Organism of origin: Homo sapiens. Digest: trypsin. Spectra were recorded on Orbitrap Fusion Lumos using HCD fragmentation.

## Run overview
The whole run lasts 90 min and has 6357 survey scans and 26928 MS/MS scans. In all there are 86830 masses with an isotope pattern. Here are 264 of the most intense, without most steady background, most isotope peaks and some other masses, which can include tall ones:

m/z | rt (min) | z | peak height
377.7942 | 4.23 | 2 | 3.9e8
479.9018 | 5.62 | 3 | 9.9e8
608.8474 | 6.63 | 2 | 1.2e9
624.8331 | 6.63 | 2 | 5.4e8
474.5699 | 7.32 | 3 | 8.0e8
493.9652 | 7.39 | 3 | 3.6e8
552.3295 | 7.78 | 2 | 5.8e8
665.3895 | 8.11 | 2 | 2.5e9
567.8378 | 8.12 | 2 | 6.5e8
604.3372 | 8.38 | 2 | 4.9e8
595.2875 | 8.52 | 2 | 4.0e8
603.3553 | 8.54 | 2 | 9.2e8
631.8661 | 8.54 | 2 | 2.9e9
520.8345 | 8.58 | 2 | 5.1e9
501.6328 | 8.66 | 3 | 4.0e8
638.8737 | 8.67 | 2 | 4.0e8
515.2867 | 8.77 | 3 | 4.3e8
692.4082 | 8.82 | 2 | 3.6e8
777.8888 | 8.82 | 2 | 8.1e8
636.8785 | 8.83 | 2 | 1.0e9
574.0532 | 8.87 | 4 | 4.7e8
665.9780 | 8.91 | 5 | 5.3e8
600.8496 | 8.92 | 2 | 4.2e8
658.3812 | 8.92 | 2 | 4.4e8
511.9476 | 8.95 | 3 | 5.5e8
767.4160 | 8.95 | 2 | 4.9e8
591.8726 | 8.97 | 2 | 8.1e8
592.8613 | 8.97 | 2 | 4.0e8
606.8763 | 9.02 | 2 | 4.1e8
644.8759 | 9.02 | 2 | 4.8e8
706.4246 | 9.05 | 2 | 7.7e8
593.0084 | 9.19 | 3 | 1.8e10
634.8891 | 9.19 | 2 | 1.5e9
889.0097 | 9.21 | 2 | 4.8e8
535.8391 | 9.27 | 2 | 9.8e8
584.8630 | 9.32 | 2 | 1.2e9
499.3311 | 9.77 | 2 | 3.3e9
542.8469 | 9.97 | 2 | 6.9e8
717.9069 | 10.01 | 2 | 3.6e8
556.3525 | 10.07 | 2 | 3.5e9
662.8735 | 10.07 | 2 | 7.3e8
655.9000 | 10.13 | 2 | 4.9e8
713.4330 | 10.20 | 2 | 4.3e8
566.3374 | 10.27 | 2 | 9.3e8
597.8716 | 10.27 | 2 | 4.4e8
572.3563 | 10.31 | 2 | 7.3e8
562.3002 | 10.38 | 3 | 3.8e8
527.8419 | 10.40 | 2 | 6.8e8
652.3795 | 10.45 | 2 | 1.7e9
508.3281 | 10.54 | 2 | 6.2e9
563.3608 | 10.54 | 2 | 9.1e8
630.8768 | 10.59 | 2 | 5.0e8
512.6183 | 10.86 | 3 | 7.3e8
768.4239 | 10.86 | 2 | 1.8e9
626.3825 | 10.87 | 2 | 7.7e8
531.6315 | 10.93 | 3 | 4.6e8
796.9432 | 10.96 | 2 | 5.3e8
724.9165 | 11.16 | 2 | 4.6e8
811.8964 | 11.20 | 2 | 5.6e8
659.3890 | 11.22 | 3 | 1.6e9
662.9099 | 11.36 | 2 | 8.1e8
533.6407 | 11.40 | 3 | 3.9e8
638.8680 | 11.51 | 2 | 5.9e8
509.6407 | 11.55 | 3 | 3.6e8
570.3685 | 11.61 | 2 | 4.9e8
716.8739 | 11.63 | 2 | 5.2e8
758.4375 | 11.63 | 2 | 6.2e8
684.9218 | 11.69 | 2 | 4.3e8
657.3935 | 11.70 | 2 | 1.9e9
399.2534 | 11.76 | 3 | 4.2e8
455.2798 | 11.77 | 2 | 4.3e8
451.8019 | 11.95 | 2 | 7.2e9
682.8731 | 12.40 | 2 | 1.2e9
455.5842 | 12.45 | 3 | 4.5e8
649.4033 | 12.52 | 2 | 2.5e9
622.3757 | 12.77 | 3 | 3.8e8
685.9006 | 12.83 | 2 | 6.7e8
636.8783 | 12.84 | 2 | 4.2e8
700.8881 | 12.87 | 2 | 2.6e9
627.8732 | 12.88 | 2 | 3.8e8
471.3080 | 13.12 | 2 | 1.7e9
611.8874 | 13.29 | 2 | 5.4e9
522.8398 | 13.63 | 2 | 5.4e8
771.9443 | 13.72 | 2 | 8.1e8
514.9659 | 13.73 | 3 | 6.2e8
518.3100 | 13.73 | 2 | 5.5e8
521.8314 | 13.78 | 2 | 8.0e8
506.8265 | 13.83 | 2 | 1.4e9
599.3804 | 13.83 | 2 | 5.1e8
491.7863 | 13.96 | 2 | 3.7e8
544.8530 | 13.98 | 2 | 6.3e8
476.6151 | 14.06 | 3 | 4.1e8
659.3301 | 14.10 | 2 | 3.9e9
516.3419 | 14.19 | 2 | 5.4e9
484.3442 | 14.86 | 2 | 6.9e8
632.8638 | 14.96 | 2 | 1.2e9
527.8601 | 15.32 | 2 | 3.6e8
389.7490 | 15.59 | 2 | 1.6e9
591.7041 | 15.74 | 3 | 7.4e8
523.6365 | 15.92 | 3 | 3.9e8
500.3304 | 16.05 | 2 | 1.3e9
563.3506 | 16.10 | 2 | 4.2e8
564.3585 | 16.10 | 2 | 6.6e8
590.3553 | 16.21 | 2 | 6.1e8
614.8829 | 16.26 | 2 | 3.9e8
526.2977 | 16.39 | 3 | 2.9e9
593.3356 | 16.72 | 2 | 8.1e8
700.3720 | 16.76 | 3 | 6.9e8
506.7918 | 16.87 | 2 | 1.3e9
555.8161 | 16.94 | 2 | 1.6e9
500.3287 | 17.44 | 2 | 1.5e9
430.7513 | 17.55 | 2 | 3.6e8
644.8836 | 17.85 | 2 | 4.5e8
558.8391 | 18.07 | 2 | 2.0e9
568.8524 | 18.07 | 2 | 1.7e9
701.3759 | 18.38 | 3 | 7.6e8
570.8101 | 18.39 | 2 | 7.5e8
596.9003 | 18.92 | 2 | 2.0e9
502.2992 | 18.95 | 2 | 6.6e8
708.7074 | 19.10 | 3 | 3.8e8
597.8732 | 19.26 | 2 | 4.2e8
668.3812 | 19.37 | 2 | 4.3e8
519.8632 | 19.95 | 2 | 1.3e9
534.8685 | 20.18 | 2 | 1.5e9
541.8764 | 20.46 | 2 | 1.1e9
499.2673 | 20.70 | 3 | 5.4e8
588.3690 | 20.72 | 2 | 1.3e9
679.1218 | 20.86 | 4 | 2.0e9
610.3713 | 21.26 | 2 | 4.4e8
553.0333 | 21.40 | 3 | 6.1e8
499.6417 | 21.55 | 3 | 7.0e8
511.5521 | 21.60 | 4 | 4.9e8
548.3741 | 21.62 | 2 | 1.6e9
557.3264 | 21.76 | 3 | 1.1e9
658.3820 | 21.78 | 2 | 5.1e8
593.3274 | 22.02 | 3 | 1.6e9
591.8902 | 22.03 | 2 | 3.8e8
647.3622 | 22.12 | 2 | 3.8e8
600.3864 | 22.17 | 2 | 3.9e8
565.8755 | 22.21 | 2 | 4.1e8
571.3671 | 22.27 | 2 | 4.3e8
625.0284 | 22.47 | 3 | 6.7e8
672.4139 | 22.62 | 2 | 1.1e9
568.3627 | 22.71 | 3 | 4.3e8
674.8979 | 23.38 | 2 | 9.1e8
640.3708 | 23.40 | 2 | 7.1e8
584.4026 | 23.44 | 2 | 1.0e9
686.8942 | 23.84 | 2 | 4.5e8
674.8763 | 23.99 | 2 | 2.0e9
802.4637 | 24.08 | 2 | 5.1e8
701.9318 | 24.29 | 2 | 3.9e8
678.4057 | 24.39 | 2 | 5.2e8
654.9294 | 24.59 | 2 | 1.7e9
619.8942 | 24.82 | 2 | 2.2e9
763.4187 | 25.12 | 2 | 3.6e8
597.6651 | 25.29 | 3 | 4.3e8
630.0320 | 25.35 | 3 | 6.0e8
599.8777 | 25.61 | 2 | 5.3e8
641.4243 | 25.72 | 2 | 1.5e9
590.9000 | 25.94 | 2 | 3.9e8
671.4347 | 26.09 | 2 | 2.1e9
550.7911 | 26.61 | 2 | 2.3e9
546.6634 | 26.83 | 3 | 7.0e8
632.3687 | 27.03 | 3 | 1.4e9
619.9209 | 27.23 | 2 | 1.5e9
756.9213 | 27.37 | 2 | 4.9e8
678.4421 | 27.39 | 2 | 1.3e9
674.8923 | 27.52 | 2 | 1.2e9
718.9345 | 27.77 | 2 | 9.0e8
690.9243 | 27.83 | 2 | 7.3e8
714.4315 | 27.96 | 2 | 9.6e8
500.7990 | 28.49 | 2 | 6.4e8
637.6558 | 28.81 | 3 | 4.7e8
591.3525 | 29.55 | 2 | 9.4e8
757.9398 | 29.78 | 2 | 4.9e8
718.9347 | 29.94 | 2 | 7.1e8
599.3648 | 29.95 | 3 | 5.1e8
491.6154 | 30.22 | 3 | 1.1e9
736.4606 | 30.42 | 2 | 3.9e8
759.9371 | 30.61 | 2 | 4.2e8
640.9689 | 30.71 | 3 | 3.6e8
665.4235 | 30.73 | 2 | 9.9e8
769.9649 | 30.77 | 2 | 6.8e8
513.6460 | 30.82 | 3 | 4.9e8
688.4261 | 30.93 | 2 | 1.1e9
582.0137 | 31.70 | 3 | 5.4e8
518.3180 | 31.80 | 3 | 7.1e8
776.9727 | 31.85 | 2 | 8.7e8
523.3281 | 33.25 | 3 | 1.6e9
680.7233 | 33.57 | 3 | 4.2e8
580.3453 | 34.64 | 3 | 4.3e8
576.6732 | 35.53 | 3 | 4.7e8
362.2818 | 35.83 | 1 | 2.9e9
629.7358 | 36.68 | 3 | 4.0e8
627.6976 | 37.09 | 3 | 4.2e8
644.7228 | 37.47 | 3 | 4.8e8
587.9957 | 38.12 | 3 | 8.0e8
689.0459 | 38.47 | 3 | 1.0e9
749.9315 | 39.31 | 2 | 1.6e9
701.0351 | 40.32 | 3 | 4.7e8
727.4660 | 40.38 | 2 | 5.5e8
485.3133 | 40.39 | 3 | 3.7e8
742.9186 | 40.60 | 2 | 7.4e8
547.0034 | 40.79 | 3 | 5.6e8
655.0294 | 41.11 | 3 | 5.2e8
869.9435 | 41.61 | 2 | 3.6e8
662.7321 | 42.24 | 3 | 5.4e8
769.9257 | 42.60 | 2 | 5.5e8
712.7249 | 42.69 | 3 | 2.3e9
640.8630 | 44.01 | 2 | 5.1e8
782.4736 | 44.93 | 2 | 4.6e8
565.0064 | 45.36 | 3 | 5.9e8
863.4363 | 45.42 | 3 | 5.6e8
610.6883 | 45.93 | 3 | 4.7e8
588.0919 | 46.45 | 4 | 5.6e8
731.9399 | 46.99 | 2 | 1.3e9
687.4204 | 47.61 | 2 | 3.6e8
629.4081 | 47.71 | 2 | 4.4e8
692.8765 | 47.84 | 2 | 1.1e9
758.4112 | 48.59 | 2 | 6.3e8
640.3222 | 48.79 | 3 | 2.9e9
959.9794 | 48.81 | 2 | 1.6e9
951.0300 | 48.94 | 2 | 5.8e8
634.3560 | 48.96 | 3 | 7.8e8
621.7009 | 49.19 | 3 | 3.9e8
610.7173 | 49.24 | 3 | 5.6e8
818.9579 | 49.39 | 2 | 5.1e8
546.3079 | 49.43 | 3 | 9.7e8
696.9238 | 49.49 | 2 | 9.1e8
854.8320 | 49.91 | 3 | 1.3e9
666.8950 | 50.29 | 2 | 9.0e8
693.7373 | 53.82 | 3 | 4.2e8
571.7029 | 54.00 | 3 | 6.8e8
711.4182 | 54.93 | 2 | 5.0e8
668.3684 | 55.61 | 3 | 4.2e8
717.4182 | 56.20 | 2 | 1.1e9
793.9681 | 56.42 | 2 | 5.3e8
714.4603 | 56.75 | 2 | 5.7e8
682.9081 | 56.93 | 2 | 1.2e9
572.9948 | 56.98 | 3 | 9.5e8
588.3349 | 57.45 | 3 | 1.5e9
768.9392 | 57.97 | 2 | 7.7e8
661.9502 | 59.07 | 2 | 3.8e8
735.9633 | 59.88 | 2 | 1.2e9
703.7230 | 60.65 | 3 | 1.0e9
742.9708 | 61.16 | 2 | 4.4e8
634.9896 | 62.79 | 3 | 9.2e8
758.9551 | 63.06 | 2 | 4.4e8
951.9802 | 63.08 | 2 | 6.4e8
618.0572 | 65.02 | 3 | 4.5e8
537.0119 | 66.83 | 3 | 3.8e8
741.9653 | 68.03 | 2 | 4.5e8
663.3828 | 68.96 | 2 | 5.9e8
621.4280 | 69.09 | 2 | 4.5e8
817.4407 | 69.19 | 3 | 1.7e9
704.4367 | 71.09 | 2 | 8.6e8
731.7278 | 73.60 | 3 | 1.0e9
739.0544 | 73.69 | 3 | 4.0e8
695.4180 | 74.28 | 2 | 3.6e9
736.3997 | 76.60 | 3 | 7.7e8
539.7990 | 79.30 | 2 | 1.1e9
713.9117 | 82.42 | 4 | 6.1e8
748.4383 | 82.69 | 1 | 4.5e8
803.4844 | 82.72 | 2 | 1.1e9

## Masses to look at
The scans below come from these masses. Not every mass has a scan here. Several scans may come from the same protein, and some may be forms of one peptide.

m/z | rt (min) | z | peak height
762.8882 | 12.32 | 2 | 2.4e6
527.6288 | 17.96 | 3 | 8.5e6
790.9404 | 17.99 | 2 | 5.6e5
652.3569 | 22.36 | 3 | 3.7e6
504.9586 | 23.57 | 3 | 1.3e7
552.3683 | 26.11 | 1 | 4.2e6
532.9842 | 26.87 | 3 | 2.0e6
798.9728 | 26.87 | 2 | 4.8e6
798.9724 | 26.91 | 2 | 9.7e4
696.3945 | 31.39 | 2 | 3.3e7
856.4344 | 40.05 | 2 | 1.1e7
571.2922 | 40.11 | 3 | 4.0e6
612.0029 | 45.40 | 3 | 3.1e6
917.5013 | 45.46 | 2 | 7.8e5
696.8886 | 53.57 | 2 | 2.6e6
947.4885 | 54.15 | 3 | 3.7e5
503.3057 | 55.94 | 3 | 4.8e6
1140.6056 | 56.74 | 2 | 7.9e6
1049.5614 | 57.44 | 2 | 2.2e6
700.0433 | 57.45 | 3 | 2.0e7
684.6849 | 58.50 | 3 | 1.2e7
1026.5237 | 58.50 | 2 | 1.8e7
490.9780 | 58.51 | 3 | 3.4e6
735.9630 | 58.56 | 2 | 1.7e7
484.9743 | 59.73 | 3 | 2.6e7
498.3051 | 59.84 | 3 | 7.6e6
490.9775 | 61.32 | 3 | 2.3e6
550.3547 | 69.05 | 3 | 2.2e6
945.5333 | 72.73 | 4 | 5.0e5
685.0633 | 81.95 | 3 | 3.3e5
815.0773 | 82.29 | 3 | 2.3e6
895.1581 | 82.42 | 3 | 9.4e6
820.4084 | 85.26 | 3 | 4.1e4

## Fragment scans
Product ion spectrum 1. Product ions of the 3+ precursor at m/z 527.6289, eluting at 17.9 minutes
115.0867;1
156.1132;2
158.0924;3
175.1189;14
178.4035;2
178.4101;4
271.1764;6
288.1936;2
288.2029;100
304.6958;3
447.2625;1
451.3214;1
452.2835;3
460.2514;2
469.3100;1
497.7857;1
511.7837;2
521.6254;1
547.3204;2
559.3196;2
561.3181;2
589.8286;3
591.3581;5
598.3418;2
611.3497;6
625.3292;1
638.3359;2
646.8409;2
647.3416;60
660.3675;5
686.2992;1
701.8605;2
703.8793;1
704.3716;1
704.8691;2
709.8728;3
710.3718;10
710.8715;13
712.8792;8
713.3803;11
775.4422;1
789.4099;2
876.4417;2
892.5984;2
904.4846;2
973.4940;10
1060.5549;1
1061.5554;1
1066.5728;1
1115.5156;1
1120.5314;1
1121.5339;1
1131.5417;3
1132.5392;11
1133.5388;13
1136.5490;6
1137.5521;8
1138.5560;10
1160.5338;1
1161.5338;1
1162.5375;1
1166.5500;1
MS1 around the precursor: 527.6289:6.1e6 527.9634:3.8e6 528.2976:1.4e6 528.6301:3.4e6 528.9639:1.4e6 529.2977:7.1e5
Fragment ions: y1-NH3 (158.0924), y1 (175.1189), y2-NH3 (271.1764), y2 (288.2029), b2^2 (304.6958), b1 (452.2835), y4 (460.2514), b6^2 (511.7837), prec-H2O^3 (521.6254), y5 (559.3196), b7^2 (561.3181), b8^2 (589.8286), b2-NH3 (591.3581), b9-H2O^2 (638.3359), b9^2 (647.3416), y6 (660.3675), b10^2 (703.8793), b4-NH3 (775.4422), y7 (789.4099), y8 (876.4417), b5-NH3 (904.4846), y9 (973.4940)
Call: [+304.2071]-FRPSETVGDLR
Probability correct: 99%
Other contenders: nothing close
Protein: Tether containing UBX domain for GLUT4 (ASPSCR1, Q9BZE9)

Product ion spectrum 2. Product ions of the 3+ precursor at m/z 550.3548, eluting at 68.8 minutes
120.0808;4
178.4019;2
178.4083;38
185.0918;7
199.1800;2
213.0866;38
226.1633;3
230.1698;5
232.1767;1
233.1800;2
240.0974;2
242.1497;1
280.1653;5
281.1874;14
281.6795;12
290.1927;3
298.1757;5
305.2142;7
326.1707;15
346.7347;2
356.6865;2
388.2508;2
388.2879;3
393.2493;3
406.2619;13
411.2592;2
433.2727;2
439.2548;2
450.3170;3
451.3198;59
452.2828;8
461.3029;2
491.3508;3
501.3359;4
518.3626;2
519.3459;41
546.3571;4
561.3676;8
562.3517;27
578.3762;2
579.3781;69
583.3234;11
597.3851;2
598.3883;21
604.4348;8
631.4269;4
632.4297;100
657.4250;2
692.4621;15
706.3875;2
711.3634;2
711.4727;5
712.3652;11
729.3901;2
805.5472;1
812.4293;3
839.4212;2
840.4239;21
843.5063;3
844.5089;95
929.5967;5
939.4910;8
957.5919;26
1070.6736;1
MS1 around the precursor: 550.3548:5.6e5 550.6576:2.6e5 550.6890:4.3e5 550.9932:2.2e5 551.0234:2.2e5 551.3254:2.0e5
Fragment ions: int PD-CO (185.0918), int PD (213.0866), y1^2 (226.1633), int IQ (242.1497), y2-NH3^2 (281.6795), y2^2 (290.1927), cleaved tag (305.2142), int LPD (326.1707), y3^2 (346.7347), b1 (406.2619), int LLPD (439.2548), y1 (451.3198), a2 (491.3508), b2-H2O (501.3359), b2 (519.3459), y2-H2O (561.3676), y2-NH3 (562.3517), y2 (579.3781), a3 (604.4348), b3 (632.4297), y3 (692.4621), b4-H2O (711.4727), y4 (805.5472), b5 (844.5089), a6 (929.5967), b6 (957.5919), b7 (1070.6736)
Call: [+304.2071]-TLLPDLIQK[+304.2071]
Probability correct: 99%
Other contenders: nothing close
Protein: Puromycin-sensitive aminopeptidase (NPEPPS, P55786)

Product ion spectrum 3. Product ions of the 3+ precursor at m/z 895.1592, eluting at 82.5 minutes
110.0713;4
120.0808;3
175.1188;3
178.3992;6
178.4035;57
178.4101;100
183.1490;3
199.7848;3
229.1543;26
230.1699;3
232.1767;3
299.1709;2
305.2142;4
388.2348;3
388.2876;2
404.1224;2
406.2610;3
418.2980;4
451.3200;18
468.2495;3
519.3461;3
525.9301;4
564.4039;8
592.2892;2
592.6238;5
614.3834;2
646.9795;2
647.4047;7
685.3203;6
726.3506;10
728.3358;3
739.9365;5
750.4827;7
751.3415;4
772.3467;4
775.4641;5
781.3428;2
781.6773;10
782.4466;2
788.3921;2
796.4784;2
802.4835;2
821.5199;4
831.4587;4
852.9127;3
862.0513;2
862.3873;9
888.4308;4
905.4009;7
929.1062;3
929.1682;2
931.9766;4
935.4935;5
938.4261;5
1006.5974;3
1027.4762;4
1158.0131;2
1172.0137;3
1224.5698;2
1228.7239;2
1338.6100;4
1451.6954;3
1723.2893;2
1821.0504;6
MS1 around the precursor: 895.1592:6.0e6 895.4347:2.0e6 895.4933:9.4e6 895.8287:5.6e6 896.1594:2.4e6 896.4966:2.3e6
Fragment ions: cleaved tag (305.2142), b1 (406.2610), y1 (451.3200), b2 (519.3461), y2 (564.4039), b3 (647.4047), y3 (750.4827), b4 (775.4641), y4 (821.5199), b5 (935.4935), y6 (1006.5974), b7 (1224.5698), b8 (1338.6100), b9 (1451.6954)
Call: [+304.2071]-TIQQC[+57.0215]C[+57.0215]ENILLNAAWLK[+304.2071]
Probability correct: 99%
Other contenders: nothing close
Protein: Puromycin-sensitive aminopeptidase (NPEPPS, P55786)

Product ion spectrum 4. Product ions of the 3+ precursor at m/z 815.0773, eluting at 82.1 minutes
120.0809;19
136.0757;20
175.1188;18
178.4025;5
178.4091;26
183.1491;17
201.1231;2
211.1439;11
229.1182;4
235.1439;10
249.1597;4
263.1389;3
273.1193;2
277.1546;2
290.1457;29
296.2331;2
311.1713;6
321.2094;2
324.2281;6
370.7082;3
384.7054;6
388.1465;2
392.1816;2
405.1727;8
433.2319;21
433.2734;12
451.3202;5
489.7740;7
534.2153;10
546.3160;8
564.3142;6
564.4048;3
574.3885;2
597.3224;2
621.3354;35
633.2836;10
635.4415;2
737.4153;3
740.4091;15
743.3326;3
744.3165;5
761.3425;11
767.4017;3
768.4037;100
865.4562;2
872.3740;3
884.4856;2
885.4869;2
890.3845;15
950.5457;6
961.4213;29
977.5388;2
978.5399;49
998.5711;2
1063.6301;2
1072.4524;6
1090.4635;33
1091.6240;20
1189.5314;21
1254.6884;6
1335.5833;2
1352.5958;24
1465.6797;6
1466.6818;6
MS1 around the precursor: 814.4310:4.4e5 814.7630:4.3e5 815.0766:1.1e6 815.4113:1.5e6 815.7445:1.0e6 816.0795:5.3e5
Fragment ions: imm(F) (120.0809), imm(Y) (136.0757), y1 (175.1188), int PL-CO (183.1491), int VE-CO (201.1231), int PL (211.1439), int VE (229.1182), int YV-CO (235.1439), int IY-CO (249.1597), int YV (263.1389), y2-NH3 (273.1193), int IY (277.1546), y2 (290.1457), int PLI (324.2281), y3-NH3 (388.1465), int YVE (392.1816), y3 (405.1727), b1 (433.2734), y4 (534.2153), b2 (564.3142), b3 (621.3354), y5 (633.2836), a4 (740.4091), y6-H2O (743.3326), y6-NH3 (744.3165), y6 (761.3425), b4 (768.4037), b5 (865.4562), y7-H2O (872.3740), y7 (890.3845), a6 (950.5457), y8 (961.4213), b6 (978.5399), a7 (1063.6301), y9-H2O (1072.4524), y9 (1090.4635), b7 (1091.6240), y10 (1189.5314), b8 (1254.6884), y11 (1352.5958), y12 (1465.6797), y12+i (1466.6818)
Call: [+304.2071]-QMGFPLIYVEAEQVEDDR
Probability correct: 99%
Other contenders: nothing close
Protein: Puromycin-sensitive aminopeptidase (NPEPPS, P55786)

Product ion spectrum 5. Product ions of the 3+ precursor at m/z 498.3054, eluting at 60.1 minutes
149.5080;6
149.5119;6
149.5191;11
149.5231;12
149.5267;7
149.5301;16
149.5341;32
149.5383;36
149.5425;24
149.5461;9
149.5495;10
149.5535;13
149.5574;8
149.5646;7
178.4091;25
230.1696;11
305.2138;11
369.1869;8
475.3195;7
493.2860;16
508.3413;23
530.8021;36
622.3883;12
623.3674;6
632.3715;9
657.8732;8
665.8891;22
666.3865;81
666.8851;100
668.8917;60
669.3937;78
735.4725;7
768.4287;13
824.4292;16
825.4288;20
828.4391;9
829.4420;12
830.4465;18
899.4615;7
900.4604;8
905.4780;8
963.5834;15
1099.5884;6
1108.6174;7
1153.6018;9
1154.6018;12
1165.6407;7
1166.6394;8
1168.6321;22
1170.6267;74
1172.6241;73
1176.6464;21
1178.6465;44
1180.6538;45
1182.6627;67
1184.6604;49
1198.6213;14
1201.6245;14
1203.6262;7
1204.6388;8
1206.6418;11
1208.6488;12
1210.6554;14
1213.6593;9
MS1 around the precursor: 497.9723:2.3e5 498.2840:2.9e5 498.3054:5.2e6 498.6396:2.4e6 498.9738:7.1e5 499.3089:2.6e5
Fragment ions: no ion series assigned
Call: no reliable match

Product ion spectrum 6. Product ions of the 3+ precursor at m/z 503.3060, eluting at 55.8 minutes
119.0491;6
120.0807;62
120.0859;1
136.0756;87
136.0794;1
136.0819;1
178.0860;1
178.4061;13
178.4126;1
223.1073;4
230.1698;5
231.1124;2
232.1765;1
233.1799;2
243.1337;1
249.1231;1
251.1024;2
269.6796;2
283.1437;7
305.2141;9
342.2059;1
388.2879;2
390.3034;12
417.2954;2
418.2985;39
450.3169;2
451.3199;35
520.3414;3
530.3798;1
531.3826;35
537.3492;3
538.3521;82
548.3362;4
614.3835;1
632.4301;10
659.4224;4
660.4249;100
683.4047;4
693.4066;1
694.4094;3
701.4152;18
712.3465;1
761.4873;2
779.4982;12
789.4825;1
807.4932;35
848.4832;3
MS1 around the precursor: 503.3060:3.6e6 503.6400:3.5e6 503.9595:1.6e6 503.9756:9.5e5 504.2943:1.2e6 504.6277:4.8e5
Fragment ions: imm(F) (120.0807), imm(Y) (136.0756), int YS-CO (223.1073), int LE (243.1337), int YS (251.1024), y2^2 (269.6796), cleaved tag (305.2141), y3-H2O^2 (342.2059), a1 (390.3034), b1 (418.2985), y1 (451.3199), y2-H2O (520.3414), b2 (531.3826), y2 (538.3521), a3 (632.4301), b3 (660.4249), y3-H2O (683.4047), y3 (701.4152), a4 (779.4982), b4-H2O (789.4825), b4 (807.4932), y4 (848.4832)
Call: [+304.2071]-ILEFYSK[+304.2071]
Probability correct: 99%
Other contenders: nothing close
Protein: Protein O-GlcNAcase (OGA, O60502)

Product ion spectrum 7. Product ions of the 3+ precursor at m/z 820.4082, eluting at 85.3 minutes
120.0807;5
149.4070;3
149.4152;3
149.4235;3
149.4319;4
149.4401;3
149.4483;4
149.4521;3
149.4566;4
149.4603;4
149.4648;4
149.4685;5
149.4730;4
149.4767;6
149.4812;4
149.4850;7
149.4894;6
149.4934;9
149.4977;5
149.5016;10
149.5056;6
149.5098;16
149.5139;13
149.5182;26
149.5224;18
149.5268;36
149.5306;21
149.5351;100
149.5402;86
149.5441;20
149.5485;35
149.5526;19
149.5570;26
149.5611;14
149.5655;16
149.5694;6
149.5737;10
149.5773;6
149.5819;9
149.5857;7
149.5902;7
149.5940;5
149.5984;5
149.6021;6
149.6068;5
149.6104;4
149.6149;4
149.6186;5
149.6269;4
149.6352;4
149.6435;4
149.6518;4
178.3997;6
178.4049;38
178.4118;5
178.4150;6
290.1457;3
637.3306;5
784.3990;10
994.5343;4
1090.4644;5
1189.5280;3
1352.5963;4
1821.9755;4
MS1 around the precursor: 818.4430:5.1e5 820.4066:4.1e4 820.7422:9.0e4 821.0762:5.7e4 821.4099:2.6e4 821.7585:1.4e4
Relative to scan 4, the neutral mass is about 15.99 Da heavier. Recurring here: scan 4's y2, y9, y10 and y11. Moved by the same mass: that scan's b3 to 637.3306, b4 to 784.3990, b6 to 994.5343.
Fragment ions: imm(F) (120.0807), y2 (290.1457), b3 (637.3306), b4 (784.3990), b6 (994.5343), y9 (1090.4644), y10 (1189.5280), y11 (1352.5963)
Call: [+304.2071]-QM[+15.9949]GFPLIYVEAEQVEDDR
Probability correct: 90%
Other contenders: nothing close
Protein: Puromycin-sensitive aminopeptidase (NPEPPS, P55786)

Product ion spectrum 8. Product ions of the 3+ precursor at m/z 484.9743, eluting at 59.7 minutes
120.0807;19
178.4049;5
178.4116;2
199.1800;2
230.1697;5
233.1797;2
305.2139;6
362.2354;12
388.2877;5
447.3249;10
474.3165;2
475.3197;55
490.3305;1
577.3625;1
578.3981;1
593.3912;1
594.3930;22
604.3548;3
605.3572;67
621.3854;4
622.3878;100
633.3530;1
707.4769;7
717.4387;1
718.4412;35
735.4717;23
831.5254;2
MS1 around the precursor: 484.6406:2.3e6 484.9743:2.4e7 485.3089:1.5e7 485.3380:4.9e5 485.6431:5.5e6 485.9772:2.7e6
Fragment ions: imm(F) (120.0807), cleaved tag (305.2139), b1 (362.2354), a2 (447.3249), b2 (475.3197), y2-H2O (490.3305), a3 (594.3930), y3 (605.3572), b3 (622.3878), a4 (707.4769), y4 (718.4412), b4 (735.4717), y5 (831.5254)
Call: [+304.2071]-GLFIID[-18.0106]GK[+304.2071]
Probability correct: 85%
Other contenders: nothing close
Protein: Peroxiredoxin-2 (PRDX2, P32119)

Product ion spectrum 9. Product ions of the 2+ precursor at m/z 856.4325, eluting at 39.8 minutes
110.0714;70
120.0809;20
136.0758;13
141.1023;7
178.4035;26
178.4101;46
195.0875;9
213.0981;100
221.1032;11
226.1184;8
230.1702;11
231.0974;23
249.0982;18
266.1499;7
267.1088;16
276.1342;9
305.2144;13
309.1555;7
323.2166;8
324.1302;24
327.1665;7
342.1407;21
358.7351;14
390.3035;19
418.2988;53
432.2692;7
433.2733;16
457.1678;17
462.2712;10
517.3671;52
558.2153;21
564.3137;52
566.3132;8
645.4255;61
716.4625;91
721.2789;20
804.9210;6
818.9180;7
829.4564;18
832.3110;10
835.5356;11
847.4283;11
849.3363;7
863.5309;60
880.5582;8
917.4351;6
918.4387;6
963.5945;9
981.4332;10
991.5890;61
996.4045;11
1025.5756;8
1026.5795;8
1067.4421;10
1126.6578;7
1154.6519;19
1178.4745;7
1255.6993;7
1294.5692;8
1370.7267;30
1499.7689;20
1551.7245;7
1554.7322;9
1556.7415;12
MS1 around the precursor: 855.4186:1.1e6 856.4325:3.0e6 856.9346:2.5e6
Fragment ions: imm(H) (110.0714), imm(F) (120.0809), imm(Y) (136.0758), y2-H2O (195.0875), y2 (213.0981), int EH-H2O (249.0982), int EH (267.1088), int FQ (276.1342), cleaved tag (305.2144), y3-H2O (324.1302), y3 (342.1407), a1 (390.3035), b1 (418.2988), y4 (457.1678), b2 (517.3671), y5 (558.2153), b3 (645.4255), b4 (716.4625), y6 (721.2789), b11^2 (818.9180), y7-NH3 (832.3110), a5 (835.5356), prec-H2O^2 (847.4283), y7 (849.3363), b5 (863.5309), a6 (963.5945), b6 (991.5890), y8 (996.4045), y9 (1067.4421), a7 (1126.6578), b7 (1154.6519), y10-NH3 (1178.4745), b8 (1255.6993), y11 (1294.5692), b9 (1370.7267), b10 (1499.7689)
Call: [+304.2071]-LVQAFQYTDEHG
Probability correct: 99%
Other contenders: nothing close
Protein: Peroxiredoxin-2 (PRDX2, P32119)

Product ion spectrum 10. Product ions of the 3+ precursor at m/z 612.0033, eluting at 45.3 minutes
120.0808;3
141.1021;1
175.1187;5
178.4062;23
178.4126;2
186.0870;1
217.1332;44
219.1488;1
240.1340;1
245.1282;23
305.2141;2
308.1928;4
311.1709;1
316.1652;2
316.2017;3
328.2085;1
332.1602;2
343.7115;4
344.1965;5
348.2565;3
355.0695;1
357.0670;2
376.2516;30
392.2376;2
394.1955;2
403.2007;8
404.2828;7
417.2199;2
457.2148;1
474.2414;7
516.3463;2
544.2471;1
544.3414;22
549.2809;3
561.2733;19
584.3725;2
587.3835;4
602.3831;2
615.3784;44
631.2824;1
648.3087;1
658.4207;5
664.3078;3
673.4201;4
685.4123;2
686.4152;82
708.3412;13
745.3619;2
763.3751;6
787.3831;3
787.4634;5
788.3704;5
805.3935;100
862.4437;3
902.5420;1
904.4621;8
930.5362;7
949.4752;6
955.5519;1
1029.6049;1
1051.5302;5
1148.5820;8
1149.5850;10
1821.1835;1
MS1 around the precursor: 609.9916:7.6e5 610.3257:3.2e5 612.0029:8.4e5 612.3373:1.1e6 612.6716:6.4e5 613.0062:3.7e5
Fragment ions: imm(F) (120.0808), y1 (175.1187), int GQ (186.0870), int PF-CO (217.1332), int PAA (240.1340), int PF (245.1282), cleaved tag (305.2141), int PAAA (311.1709), int APF (316.1652), int PFS (332.1602), int PFV (344.1965), a1 (348.2565), b1 (376.2516), y8-H2O^2 (394.1955), y8^2 (403.2007), y4 (417.2199), y5-NH3 (457.2148), y5 (474.2414), a3 (516.3463), y6-NH3 (544.2471), b3 (544.3414), y6 (561.2733), a4 (587.3835), b4 (615.3784), a5 (658.4207), b5 (686.4152), y7 (708.3412), y8-H2O (787.3831), y8-NH3 (788.3704), y8 (805.3935), a7 (902.5420), y9 (904.4621), b7 (930.5362), b8 (1029.6049), y10 (1051.5302), y11 (1148.5820), y11+i (1149.5850)
Call: [+304.2071]-APAAAPFVPFSGGGQR
Probability correct: 99%
Other contenders: nothing close
Protein: Tether containing UBX domain for GLUT4 (ASPSCR1, Q9BZE9)

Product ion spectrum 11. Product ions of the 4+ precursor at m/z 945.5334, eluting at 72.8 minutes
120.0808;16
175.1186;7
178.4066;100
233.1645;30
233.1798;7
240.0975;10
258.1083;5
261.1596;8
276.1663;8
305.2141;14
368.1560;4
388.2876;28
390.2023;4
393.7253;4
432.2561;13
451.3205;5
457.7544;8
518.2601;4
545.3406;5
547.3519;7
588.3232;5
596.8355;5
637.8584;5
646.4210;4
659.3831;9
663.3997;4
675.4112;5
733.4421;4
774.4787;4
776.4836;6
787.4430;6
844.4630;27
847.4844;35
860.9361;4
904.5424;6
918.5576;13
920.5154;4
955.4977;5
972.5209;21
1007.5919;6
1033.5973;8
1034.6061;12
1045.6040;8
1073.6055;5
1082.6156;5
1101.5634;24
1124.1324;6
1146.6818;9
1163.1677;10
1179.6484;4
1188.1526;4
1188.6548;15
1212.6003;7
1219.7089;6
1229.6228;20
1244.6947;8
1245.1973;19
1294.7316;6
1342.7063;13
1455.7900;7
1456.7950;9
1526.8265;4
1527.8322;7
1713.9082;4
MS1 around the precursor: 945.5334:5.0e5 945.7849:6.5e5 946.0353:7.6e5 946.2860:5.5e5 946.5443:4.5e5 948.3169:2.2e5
Fragment ions: imm(F) (120.0808), y1 (175.1186), a2 (233.1645), b2 (261.1596), y2 (276.1663), cleaved tag (305.2141), b3 (390.2023), y4 (432.2561), b4 (518.2601), y5 (545.3406), b7-NH3^2 (588.3232), b7^2 (596.8355), b8-NH3^2 (637.8584), int NK[+304.2071]V (646.4210), y6 (659.3831), int ETK[+304.2071] (663.3997), int QNK[+304.2071] (675.4112), int QNK[+304.2071]V (774.4787), int LETK[+304.2071] (776.4836), y7 (787.4430), y8 (844.4630), y9-NH3 (955.4977), y9 (972.5209), y10 (1101.5634), y18-NH3^2 (1179.6484), y18^2 (1188.1526), y11-NH3 (1212.6003), y11 (1229.6228), y19^2 (1244.6947), y19^2+i (1245.1973), y12 (1342.7063), y13 (1455.7900), y13+i (1456.7950), y14 (1526.8265), y14+i (1527.8322)
Call: FLEQQNK[+304.2071]VLETK[+304.2071]WALLQEQGQNLGVTR
Probability correct: 99%
Other contenders: nothing close
Protein: Keratin, type II cytoskeletal 79 (KRT79, Q5XKE5) (or a close relative)

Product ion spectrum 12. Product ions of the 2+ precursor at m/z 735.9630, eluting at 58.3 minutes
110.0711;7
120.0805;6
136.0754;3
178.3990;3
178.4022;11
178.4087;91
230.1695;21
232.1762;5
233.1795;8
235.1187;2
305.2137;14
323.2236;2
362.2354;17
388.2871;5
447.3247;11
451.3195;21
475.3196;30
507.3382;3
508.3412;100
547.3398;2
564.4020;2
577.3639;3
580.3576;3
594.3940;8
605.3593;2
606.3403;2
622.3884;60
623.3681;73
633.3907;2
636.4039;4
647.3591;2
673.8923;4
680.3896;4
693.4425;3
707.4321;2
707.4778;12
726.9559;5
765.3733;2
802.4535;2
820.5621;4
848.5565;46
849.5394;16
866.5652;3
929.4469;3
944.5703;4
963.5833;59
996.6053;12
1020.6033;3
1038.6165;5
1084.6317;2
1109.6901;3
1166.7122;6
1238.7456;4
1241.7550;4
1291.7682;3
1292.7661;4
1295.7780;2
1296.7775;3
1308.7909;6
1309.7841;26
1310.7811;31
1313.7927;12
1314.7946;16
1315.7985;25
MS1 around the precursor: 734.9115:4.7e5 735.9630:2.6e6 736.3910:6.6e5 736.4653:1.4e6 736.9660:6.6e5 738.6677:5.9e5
Compared with scan 8, this peptide measures about 18.01 Da heavier. Shared peaks include that scan's b1, b2 and b3. Moved by the same mass: that scan's y3 to 623.3681, y5 to 849.5394.
Fragment ions: imm(F) (120.0805), cleaved tag (305.2137), b1 (362.2354), a2 (447.3247), y1 (451.3195), b2 (475.3196), y2 (508.3412), a3 (594.3940), y3-H2O (605.3593), y3-NH3 (606.3403), b3 (622.3884), y3 (623.3681), prec-H2O^2 (726.9559), a5 (820.5621), b5 (848.5565), y5 (849.5394), b6 (963.5833), y6 (996.6053), b7 (1020.6033), y7 (1109.6901)
Call: [+304.2071]-GLFIIDGK[+304.2071]
Probability correct: 99%
Other contenders: nothing close
Protein: Peroxiredoxin-2 (PRDX2, P32119)

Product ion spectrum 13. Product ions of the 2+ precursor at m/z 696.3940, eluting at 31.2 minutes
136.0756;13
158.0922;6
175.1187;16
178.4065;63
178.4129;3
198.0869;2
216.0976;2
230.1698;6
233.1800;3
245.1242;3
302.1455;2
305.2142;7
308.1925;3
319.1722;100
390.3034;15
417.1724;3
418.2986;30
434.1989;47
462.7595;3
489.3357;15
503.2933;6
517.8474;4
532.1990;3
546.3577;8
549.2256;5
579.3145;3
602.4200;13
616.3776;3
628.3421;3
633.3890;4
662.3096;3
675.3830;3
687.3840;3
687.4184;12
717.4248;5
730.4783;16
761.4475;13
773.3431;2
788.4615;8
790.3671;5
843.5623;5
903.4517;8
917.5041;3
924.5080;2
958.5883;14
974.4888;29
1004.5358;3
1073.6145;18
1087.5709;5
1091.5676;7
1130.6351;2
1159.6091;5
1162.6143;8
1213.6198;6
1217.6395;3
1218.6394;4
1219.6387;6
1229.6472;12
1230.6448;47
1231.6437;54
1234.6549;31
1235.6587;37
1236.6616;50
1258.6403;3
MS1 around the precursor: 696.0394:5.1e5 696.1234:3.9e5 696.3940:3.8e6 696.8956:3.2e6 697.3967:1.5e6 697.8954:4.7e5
Fragment ions: y1-NH3 (158.0922), y1 (175.1187), y2-NH3 (245.1242), y3-NH3 (302.1455), cleaved tag (305.2142), y3 (319.1722), a1 (390.3034), y4-NH3 (417.1724), b1 (418.2986), y4 (434.1989), b2 (489.3357), y5-NH3 (532.1990), y5 (549.2256), b3 (602.4200), y6 (662.3096), prec-H2O^2 (687.3840), b4 (730.4783), y7-NH3 (773.3431), y7 (790.3671), b5 (843.5623), y8 (903.4517), b6 (958.5883), y9 (974.4888), b7 (1073.6145), b8 (1130.6351)
Call: [+304.2071]-IALQLDDGSR
Probability correct: 99%
Other contenders: nothing close
Protein: Tether containing UBX domain for GLUT4 (ASPSCR1, Q9BZE9)

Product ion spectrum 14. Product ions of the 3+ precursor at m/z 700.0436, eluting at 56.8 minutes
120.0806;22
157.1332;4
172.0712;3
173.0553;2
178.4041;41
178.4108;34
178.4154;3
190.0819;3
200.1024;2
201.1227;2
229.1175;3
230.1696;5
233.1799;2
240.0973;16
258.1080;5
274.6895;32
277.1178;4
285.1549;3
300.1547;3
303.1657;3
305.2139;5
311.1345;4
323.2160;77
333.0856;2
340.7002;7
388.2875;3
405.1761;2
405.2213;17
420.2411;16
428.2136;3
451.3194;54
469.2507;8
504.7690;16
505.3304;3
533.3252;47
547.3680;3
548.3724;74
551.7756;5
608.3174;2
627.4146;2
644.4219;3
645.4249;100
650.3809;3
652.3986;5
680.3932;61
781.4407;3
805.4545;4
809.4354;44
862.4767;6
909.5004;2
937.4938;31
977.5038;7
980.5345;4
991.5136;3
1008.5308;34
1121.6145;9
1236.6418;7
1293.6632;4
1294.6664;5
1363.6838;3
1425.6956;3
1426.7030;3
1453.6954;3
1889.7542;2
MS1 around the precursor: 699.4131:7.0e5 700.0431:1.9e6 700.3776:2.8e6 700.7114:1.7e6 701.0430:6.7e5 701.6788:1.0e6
Fragment ions: imm(F) (120.0806), int DG (173.0553), int QA (200.1024), int LD-CO (201.1227), int LD (229.1175), int EQ-H2O (240.0973), int EQ (258.1080), y2^2 (274.6895), int FE (277.1178), int ALD (300.1547), cleaved tag (305.2139), y3^2 (323.2160), int DGC[+57.0215] (333.0856), int FEQ (405.1761), b1 (420.2411), int QALD (428.2136), y1 (451.3194), a2 (505.3304), b2 (533.3252), y2 (548.3724), y3-H2O (627.4146), y3 (645.4249), a3 (652.3986), b3 (680.3932), a4 (781.4407), y4 (805.4545), b4 (809.4354), y5 (862.4767), a5 (909.5004), b5 (937.4938), y6 (977.5038), a6 (980.5345), b6-NH3 (991.5136), b6 (1008.5308), b7 (1121.6145), b8 (1236.6418), b9 (1293.6632), b9+i (1294.6664), a10 (1425.6956), a10+i (1426.7030), b10 (1453.6954)
Call: [+304.2071]-DLFEQALDGC[+57.0215]PPK[+304.2071]
Probability correct: 99%
Other contenders: nothing close
Protein: Pre-mRNA-splicing factor SYF1 (XAB2, Q9HCS7)

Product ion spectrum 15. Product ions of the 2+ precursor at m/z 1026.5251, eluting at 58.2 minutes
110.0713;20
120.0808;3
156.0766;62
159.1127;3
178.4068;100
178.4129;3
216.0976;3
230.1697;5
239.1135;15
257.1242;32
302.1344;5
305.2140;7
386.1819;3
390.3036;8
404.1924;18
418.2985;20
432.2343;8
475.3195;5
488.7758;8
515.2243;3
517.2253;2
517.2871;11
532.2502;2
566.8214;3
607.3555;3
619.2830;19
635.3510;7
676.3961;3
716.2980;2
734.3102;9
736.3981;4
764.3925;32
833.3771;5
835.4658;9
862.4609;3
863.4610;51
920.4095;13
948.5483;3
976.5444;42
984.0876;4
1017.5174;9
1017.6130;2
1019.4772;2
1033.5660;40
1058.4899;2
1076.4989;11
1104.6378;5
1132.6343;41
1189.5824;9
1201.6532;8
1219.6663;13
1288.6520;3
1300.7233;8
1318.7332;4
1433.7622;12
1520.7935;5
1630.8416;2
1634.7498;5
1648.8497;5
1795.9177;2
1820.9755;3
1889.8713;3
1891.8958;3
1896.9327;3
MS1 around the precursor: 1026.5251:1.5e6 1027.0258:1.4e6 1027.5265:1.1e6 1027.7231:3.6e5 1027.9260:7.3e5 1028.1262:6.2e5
Fragment ions: imm(H) (110.0713), imm(F) (120.0808), y1 (156.0766), int SQ (216.0976), y2-H2O (239.1135), y2 (257.1242), int SVD (302.1344), cleaved tag (305.2140), y3-H2O (386.1819), a1 (390.3036), y3 (404.1924), b1 (418.2985), b2 (475.3195), y4-NH3 (515.2243), y4 (532.2502), a3 (607.3555), y5 (619.2830), b3 (635.3510), y6-H2O (716.2980), y6 (734.3102), a4 (736.3981), b4 (764.3925), y7 (833.3771), a5 (835.4658), b5 (863.4610), y8 (920.4095), a6 (948.5483), b6 (976.5444), prec-H2O^2 (1017.5174), y9 (1019.4772), b7 (1033.5660), y10-H2O (1058.4899), y10 (1076.4989), a8 (1104.6378), b8 (1132.6343), y11 (1189.5824), b9-H2O (1201.6532), b9 (1219.6663), y12 (1288.6520), b10-H2O (1300.7233), b10 (1318.7332), b11 (1433.7622), b12 (1520.7935), b13-H2O (1630.8416), y15 (1634.7498), b13 (1648.8497), b14 (1795.9177)
Call: [+304.2071]-LGC[+57.0215]EVLGVSVDSQFTH
Probability correct: 99%
Other contenders: nothing close
Protein: Peroxiredoxin-2 (PRDX2, P32119)

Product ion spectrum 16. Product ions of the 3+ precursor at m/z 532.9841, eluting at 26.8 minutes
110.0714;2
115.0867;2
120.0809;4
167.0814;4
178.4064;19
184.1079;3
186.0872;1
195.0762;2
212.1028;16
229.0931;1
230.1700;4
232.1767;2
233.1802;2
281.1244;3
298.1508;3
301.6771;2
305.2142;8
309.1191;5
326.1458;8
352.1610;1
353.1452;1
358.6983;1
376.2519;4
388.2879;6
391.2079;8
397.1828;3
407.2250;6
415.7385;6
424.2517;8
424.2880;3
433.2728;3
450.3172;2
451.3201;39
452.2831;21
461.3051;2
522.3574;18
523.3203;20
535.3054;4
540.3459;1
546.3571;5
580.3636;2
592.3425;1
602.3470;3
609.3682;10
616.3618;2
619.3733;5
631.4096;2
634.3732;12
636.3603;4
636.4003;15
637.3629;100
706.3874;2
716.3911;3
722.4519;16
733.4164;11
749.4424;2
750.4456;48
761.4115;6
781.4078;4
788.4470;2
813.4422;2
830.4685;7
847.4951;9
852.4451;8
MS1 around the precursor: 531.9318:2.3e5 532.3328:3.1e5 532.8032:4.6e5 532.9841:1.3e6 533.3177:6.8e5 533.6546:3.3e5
Fragment ions: imm(F) (120.0809), int PN-CO (184.1079), int AN (186.0872), int PN (212.1028), int NN (229.0931), cleaved tag (305.2142), int PNN (326.1458), int PNNA (397.1828), y5-NH3^2 (415.7385), y5^2 (424.2517), a1 (424.2880), y1 (451.3201), b1 (452.2831), y2 (522.3574), b2 (523.3203), a3 (609.3682), y3-NH3 (619.3733), y3 (636.4003), b3 (637.3629), a4 (722.4519), b4-NH3 (733.4164), b4 (750.4456), b5-NH3 (830.4685), b5 (847.4951)
Call: [+304.2071]-FANLPNNAK[+304.2071]
Probability correct: 99%
Other contenders: nothing close
Protein: Tether containing UBX domain for GLUT4 (ASPSCR1, Q9BZE9)

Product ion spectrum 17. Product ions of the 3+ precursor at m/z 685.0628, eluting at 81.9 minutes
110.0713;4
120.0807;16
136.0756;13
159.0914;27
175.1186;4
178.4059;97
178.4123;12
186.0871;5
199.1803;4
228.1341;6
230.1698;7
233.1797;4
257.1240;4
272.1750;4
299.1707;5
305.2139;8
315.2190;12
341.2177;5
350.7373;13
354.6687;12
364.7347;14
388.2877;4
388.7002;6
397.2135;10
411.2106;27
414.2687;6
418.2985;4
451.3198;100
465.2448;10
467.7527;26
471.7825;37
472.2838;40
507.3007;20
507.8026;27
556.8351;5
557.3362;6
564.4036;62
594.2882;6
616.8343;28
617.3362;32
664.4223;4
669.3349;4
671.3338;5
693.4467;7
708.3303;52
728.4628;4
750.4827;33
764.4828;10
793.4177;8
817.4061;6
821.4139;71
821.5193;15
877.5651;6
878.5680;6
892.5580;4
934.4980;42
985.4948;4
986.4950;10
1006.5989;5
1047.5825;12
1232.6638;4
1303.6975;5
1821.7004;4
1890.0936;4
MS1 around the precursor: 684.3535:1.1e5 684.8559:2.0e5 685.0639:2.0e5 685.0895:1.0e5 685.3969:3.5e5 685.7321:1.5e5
Relative to scan 3, the neutral mass is about 630.29 Da lighter. Shared peaks include scan 3's y1, y2, y3, y4 and y6. Moved by the same mass: that scan's b7 to 594.2882 (b2 here), b8 to 708.3303 (b3 here), b9 to 821.4139 (b4 here).
Fragment ions: imm(W) (159.0914), int NA (186.0871), int NI (228.1341), int NAA (257.1240), int LNA (299.1707), cleaved tag (305.2139), int NIL (341.2177), y1 (451.3198), b1 (465.2448), y2 (564.4036), b2 (594.2882), b3 (708.3303), y3 (750.4827), a4 (793.4177), b4 (821.4139), y4 (821.5193), y5 (892.5580), b5 (934.4980), y6 (1006.5989), b6 (1047.5825), b8 (1232.6638), b9 (1303.6975)
Call: [+304.2071]-C[+57.0215]ENILLNAAWLK[+304.2071]
Probability correct: 99%
Other contenders: nothing close
Protein: Puromycin-sensitive aminopeptidase (NPEPPS, P55786)

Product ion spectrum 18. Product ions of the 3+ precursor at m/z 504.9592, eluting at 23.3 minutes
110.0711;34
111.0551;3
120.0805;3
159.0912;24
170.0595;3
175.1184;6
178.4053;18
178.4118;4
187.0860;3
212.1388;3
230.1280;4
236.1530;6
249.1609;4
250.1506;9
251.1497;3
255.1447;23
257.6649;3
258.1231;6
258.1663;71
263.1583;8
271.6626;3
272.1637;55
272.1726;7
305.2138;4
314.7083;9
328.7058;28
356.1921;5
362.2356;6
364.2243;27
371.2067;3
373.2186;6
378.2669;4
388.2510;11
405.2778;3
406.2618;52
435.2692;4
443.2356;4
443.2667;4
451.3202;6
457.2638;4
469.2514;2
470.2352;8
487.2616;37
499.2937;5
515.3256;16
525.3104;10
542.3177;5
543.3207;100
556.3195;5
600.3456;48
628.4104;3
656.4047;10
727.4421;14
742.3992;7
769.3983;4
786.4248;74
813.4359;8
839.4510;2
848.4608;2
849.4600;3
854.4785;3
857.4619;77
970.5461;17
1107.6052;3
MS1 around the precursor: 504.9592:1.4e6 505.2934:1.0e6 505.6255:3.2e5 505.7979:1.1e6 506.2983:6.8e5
Fragment ions: imm(H) (110.0711), imm(W) (159.0912), y1 (175.1184), int AW-CO (230.1280), int HL (251.1497), y2-NH3 (255.1447), int AW (258.1231), b2-H2O^2 (263.1583), b2^2 (272.1637), y2 (272.1726), cleaved tag (305.2138), b3^2 (328.7058), y3-NH3 (356.1921), b4^2 (364.2243), int LAW (371.2067), y3 (373.2186), a1 (378.2669), b1 (406.2618), b5^2 (457.2638), y4-H2O (469.2514), y4-NH3 (470.2352), y4 (487.2616), a2 (515.3256), b2-H2O (525.3104), b2 (543.3207), y5 (600.3456), a3 (628.4104), b3 (656.4047), b4 (727.4421), y6-NH3 (769.3983), y6 (786.4248), y7-H2O (839.4510), y7 (857.4619), y8 (970.5461), y9 (1107.6052)
Call: [+304.2071]-THLAWINTPR
Probability correct: 99%
Other contenders: nothing close
Protein: Peroxiredoxin-2 (PRDX2, P32119) (or a close relative)

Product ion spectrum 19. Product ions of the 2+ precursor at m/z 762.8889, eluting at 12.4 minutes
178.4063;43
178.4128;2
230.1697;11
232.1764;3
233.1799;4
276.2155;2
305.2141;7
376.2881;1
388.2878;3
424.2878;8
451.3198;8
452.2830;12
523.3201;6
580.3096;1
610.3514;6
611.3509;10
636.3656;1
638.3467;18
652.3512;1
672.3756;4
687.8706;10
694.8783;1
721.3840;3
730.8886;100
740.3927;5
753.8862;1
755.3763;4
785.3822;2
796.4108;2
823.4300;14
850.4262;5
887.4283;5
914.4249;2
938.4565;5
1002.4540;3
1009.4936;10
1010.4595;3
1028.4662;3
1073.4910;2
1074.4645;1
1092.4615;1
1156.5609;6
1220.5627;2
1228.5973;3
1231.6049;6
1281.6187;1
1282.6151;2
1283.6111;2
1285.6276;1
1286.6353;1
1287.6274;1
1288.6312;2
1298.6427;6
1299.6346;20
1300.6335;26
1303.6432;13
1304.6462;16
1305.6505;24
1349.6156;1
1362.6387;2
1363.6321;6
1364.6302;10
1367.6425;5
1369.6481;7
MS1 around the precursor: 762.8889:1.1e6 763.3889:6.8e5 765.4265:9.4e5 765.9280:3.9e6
Fragment ions: cleaved tag (305.2141), a1 (424.2878), y1 (451.3198), b1 (452.2830), b2 (523.3201), a3 (610.3514), y2 (611.3509), b3 (638.3467), b4-CH4SO (721.3840), prec-CH4SO^2 (730.8886), y3 (740.3927), prec-H2O^2 (753.8862), b4 (785.3822), y4-CH4SO (823.4300), b5-CH4SO (850.4262), y4 (887.4283), b5 (914.4249), y5-CH4SO (938.4565), y5 (1002.4540), y6-CH4SO (1009.4936), b6-CH4SO (1010.4595), y6 (1073.4910), b6 (1074.4645)
Call: [+304.2071]-FADM[+15.9949]EC[+57.0215]K[+304.2071]
Probability correct: 99%
Other contenders: nothing close
Protein: Pre-mRNA-splicing factor SYF1 (XAB2, Q9HCS7)

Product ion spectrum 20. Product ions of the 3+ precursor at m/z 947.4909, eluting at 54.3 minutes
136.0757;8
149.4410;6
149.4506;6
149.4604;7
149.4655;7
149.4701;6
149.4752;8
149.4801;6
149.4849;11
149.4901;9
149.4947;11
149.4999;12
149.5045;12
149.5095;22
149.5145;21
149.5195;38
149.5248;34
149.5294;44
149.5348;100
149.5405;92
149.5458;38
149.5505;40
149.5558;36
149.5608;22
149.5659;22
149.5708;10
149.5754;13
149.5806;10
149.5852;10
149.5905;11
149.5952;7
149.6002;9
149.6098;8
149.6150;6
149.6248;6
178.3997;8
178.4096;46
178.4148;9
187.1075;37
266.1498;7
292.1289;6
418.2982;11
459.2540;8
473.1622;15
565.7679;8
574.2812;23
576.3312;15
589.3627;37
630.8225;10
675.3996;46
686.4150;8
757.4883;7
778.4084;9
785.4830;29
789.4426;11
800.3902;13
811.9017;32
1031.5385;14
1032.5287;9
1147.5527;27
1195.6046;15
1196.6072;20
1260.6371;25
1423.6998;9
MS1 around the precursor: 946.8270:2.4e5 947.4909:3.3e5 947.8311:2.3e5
Fragment ions: no ion series assigned
Call: no confident match

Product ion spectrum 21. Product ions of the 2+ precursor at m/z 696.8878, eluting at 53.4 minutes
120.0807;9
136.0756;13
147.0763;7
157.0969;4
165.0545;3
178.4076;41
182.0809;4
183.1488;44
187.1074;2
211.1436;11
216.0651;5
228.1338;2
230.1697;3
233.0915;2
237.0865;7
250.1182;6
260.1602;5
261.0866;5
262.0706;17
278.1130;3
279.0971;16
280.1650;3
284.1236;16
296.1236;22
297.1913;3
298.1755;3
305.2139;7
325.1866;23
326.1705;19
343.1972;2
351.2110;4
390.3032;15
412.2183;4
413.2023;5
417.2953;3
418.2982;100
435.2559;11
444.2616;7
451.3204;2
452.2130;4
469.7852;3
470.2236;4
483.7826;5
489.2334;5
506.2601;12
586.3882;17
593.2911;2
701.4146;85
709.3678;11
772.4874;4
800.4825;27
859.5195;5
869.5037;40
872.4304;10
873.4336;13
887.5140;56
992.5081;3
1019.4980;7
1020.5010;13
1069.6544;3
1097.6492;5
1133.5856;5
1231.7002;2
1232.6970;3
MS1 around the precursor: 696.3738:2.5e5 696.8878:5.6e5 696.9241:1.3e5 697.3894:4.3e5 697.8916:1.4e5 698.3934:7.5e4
Fragment ions: imm(Y) (136.0756), y1 (182.0809), int PI-CO (183.1488), int VS (187.1074), int PI (211.1436), int IN (228.1338), y2-H2O (278.1130), y2-NH3 (279.0971), int SPI-H2O (280.1650), int PAD (284.1236), y2 (296.1236), int SPI (298.1755), cleaved tag (305.2139), int PIN (325.1866), a1 (390.3032), int SPIN (412.2183), b1 (418.2982), int PADVS (470.2236), y4-NH3 (489.2334), y4 (506.2601), b3 (586.3882), y5 (593.2911), b4 (701.4146), a5 (772.4874), b5 (800.4825), a6 (859.5195), b6-H2O (869.5037), b6 (887.5140), a8 (1069.6544), b8 (1097.6492)
Call: [+304.2071]-LPADVSPINY
Probability correct: 99%
Other contenders: nothing close
Protein: Puromycin-sensitive aminopeptidase (NPEPPS, P55786)

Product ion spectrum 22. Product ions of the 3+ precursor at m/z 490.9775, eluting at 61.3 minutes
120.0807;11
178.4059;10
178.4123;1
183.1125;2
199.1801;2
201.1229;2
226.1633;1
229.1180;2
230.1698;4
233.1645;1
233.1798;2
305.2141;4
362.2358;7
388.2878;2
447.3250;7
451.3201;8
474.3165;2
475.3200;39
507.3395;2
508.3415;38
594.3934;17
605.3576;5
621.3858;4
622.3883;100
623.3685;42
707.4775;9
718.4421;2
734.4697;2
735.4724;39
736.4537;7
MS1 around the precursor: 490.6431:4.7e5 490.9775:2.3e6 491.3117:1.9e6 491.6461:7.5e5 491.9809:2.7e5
The same neutral mass as scan 12, in a different charge state, but 3 min later. Recurring here: scan 12's b1, b2, b3, y1, y2 and y3.
Fragment ions: imm(F) (120.0807), int ID-CO (201.1229), y1^2 (226.1633), int ID (229.1180), cleaved tag (305.2141), b1 (362.2358), a2 (447.3250), y1 (451.3201), b2 (475.3200), y2 (508.3415), a3 (594.3934), y3-H2O (605.3576), b3 (622.3883), y3 (623.3685), a4 (707.4775), y4-H2O (718.4421), b4 (735.4724), y4 (736.4537)
Call: [+304.2071]-GLFIIDGK[+304.2071]
Probability correct: 99%
Other contenders: nothing close
Protein: Peroxiredoxin-2 (PRDX2, P32119)

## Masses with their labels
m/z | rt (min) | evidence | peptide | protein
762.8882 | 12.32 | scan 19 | [+304.2071]-FADM[+15.9949]EC[+57.0215]K[+304.2071] | XAB2
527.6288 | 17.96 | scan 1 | [+304.2071]-FRPSETVGDLR | ASPSCR1
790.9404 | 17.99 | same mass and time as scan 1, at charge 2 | [+304.2071]-FRPSETVGDLR | ASPSCR1
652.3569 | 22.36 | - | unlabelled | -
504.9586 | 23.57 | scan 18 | [+304.2071]-THLAWINTPR | PRDX2 (or a close relative)
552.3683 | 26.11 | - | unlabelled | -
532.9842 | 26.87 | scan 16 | [+304.2071]-FANLPNNAK[+304.2071] | ASPSCR1
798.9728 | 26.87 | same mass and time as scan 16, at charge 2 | [+304.2071]-FANLPNNAK[+304.2071] | ASPSCR1
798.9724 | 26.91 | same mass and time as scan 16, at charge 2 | [+304.2071]-FANLPNNAK[+304.2071] | ASPSCR1
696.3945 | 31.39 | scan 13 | [+304.2071]-IALQLDDGSR | ASPSCR1
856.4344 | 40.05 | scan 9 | [+304.2071]-LVQAFQYTDEHG | PRDX2
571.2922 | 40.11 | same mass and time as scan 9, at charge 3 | [+304.2071]-LVQAFQYTDEHG | PRDX2
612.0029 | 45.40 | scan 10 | [+304.2071]-APAAAPFVPFSGGGQR | ASPSCR1
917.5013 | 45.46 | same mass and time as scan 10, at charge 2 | [+304.2071]-APAAAPFVPFSGGGQR | ASPSCR1
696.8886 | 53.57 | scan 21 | [+304.2071]-LPADVSPINY | NPEPPS
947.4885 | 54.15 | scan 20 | unlabelled | -
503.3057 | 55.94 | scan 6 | [+304.2071]-ILEFYSK[+304.2071] | OGA
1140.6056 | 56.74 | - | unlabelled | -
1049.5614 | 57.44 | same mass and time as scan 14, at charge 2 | [+304.2071]-DLFEQALDGC[+57.0215]PPK[+304.2071] | XAB2
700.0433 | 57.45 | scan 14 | [+304.2071]-DLFEQALDGC[+57.0215]PPK[+304.2071] | XAB2
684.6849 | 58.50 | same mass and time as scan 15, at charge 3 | [+304.2071]-LGC[+57.0215]EVLGVSVDSQFTH | PRDX2
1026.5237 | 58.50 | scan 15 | [+304.2071]-LGC[+57.0215]EVLGVSVDSQFTH | PRDX2
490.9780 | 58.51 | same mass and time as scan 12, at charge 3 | [+304.2071]-GLFIIDGK[+304.2071] | PRDX2
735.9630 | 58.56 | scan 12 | [+304.2071]-GLFIIDGK[+304.2071] | PRDX2
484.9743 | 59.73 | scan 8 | [+304.2071]-GLFIID[-18.0106]GK[+304.2071] | PRDX2
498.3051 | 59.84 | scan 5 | unlabelled | -
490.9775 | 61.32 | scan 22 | [+304.2071]-GLFIIDGK[+304.2071] | PRDX2
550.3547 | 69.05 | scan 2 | [+304.2071]-TLLPDLIQK[+304.2071] | NPEPPS
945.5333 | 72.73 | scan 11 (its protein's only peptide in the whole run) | FLEQQNK[+304.2071]VLETK[+304.2071]WALLQEQGQNLGVTR | KRT79 (or a close relative) (rests on one peptide)
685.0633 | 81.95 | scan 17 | [+304.2071]-C[+57.0215]ENILLNAAWLK[+304.2071] | NPEPPS
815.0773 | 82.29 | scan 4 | [+304.2071]-QMGFPLIYVEAEQVEDDR | NPEPPS
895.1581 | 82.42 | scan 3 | [+304.2071]-TIQQC[+57.0215]C[+57.0215]ENILLNAAWLK[+304.2071] | NPEPPS
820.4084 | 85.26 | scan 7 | [+304.2071]-QM[+15.9949]GFPLIYVEAEQVEDDR | NPEPPS

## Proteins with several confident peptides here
- Scans 1, 10, 13 and 16: 4 peptides of Tether containing UBX domain for GLUT4 (ASPSCR1, Q9BZE9). These scans cover residues 67-75, 94-103, 236-251 and 407-417 of its 553 residues.
- Scans 2, 3, 4, 7, 17 and 21: 5 peptides of Puromycin-sensitive aminopeptidase (NPEPPS, P55786). These scans cover residues 54-63, 500-517, 786-794 and 883-899 of its 919 residues.
- Scans 8, 9, 12, 15, 18 and 22: 4 peptides of Peroxiredoxin-2 (PRDX2, P32119). These scans cover residues 68-91, 128-135 and 158-169 of its 198 residues. 1 of the peptides could also come from a close relative.
- Scans 14 and 19: 2 peptides of Pre-mRNA-splicing factor SYF1 (XAB2, Q9HCS7). These scans cover residues 578-590 and 671-677 of its 855 residues.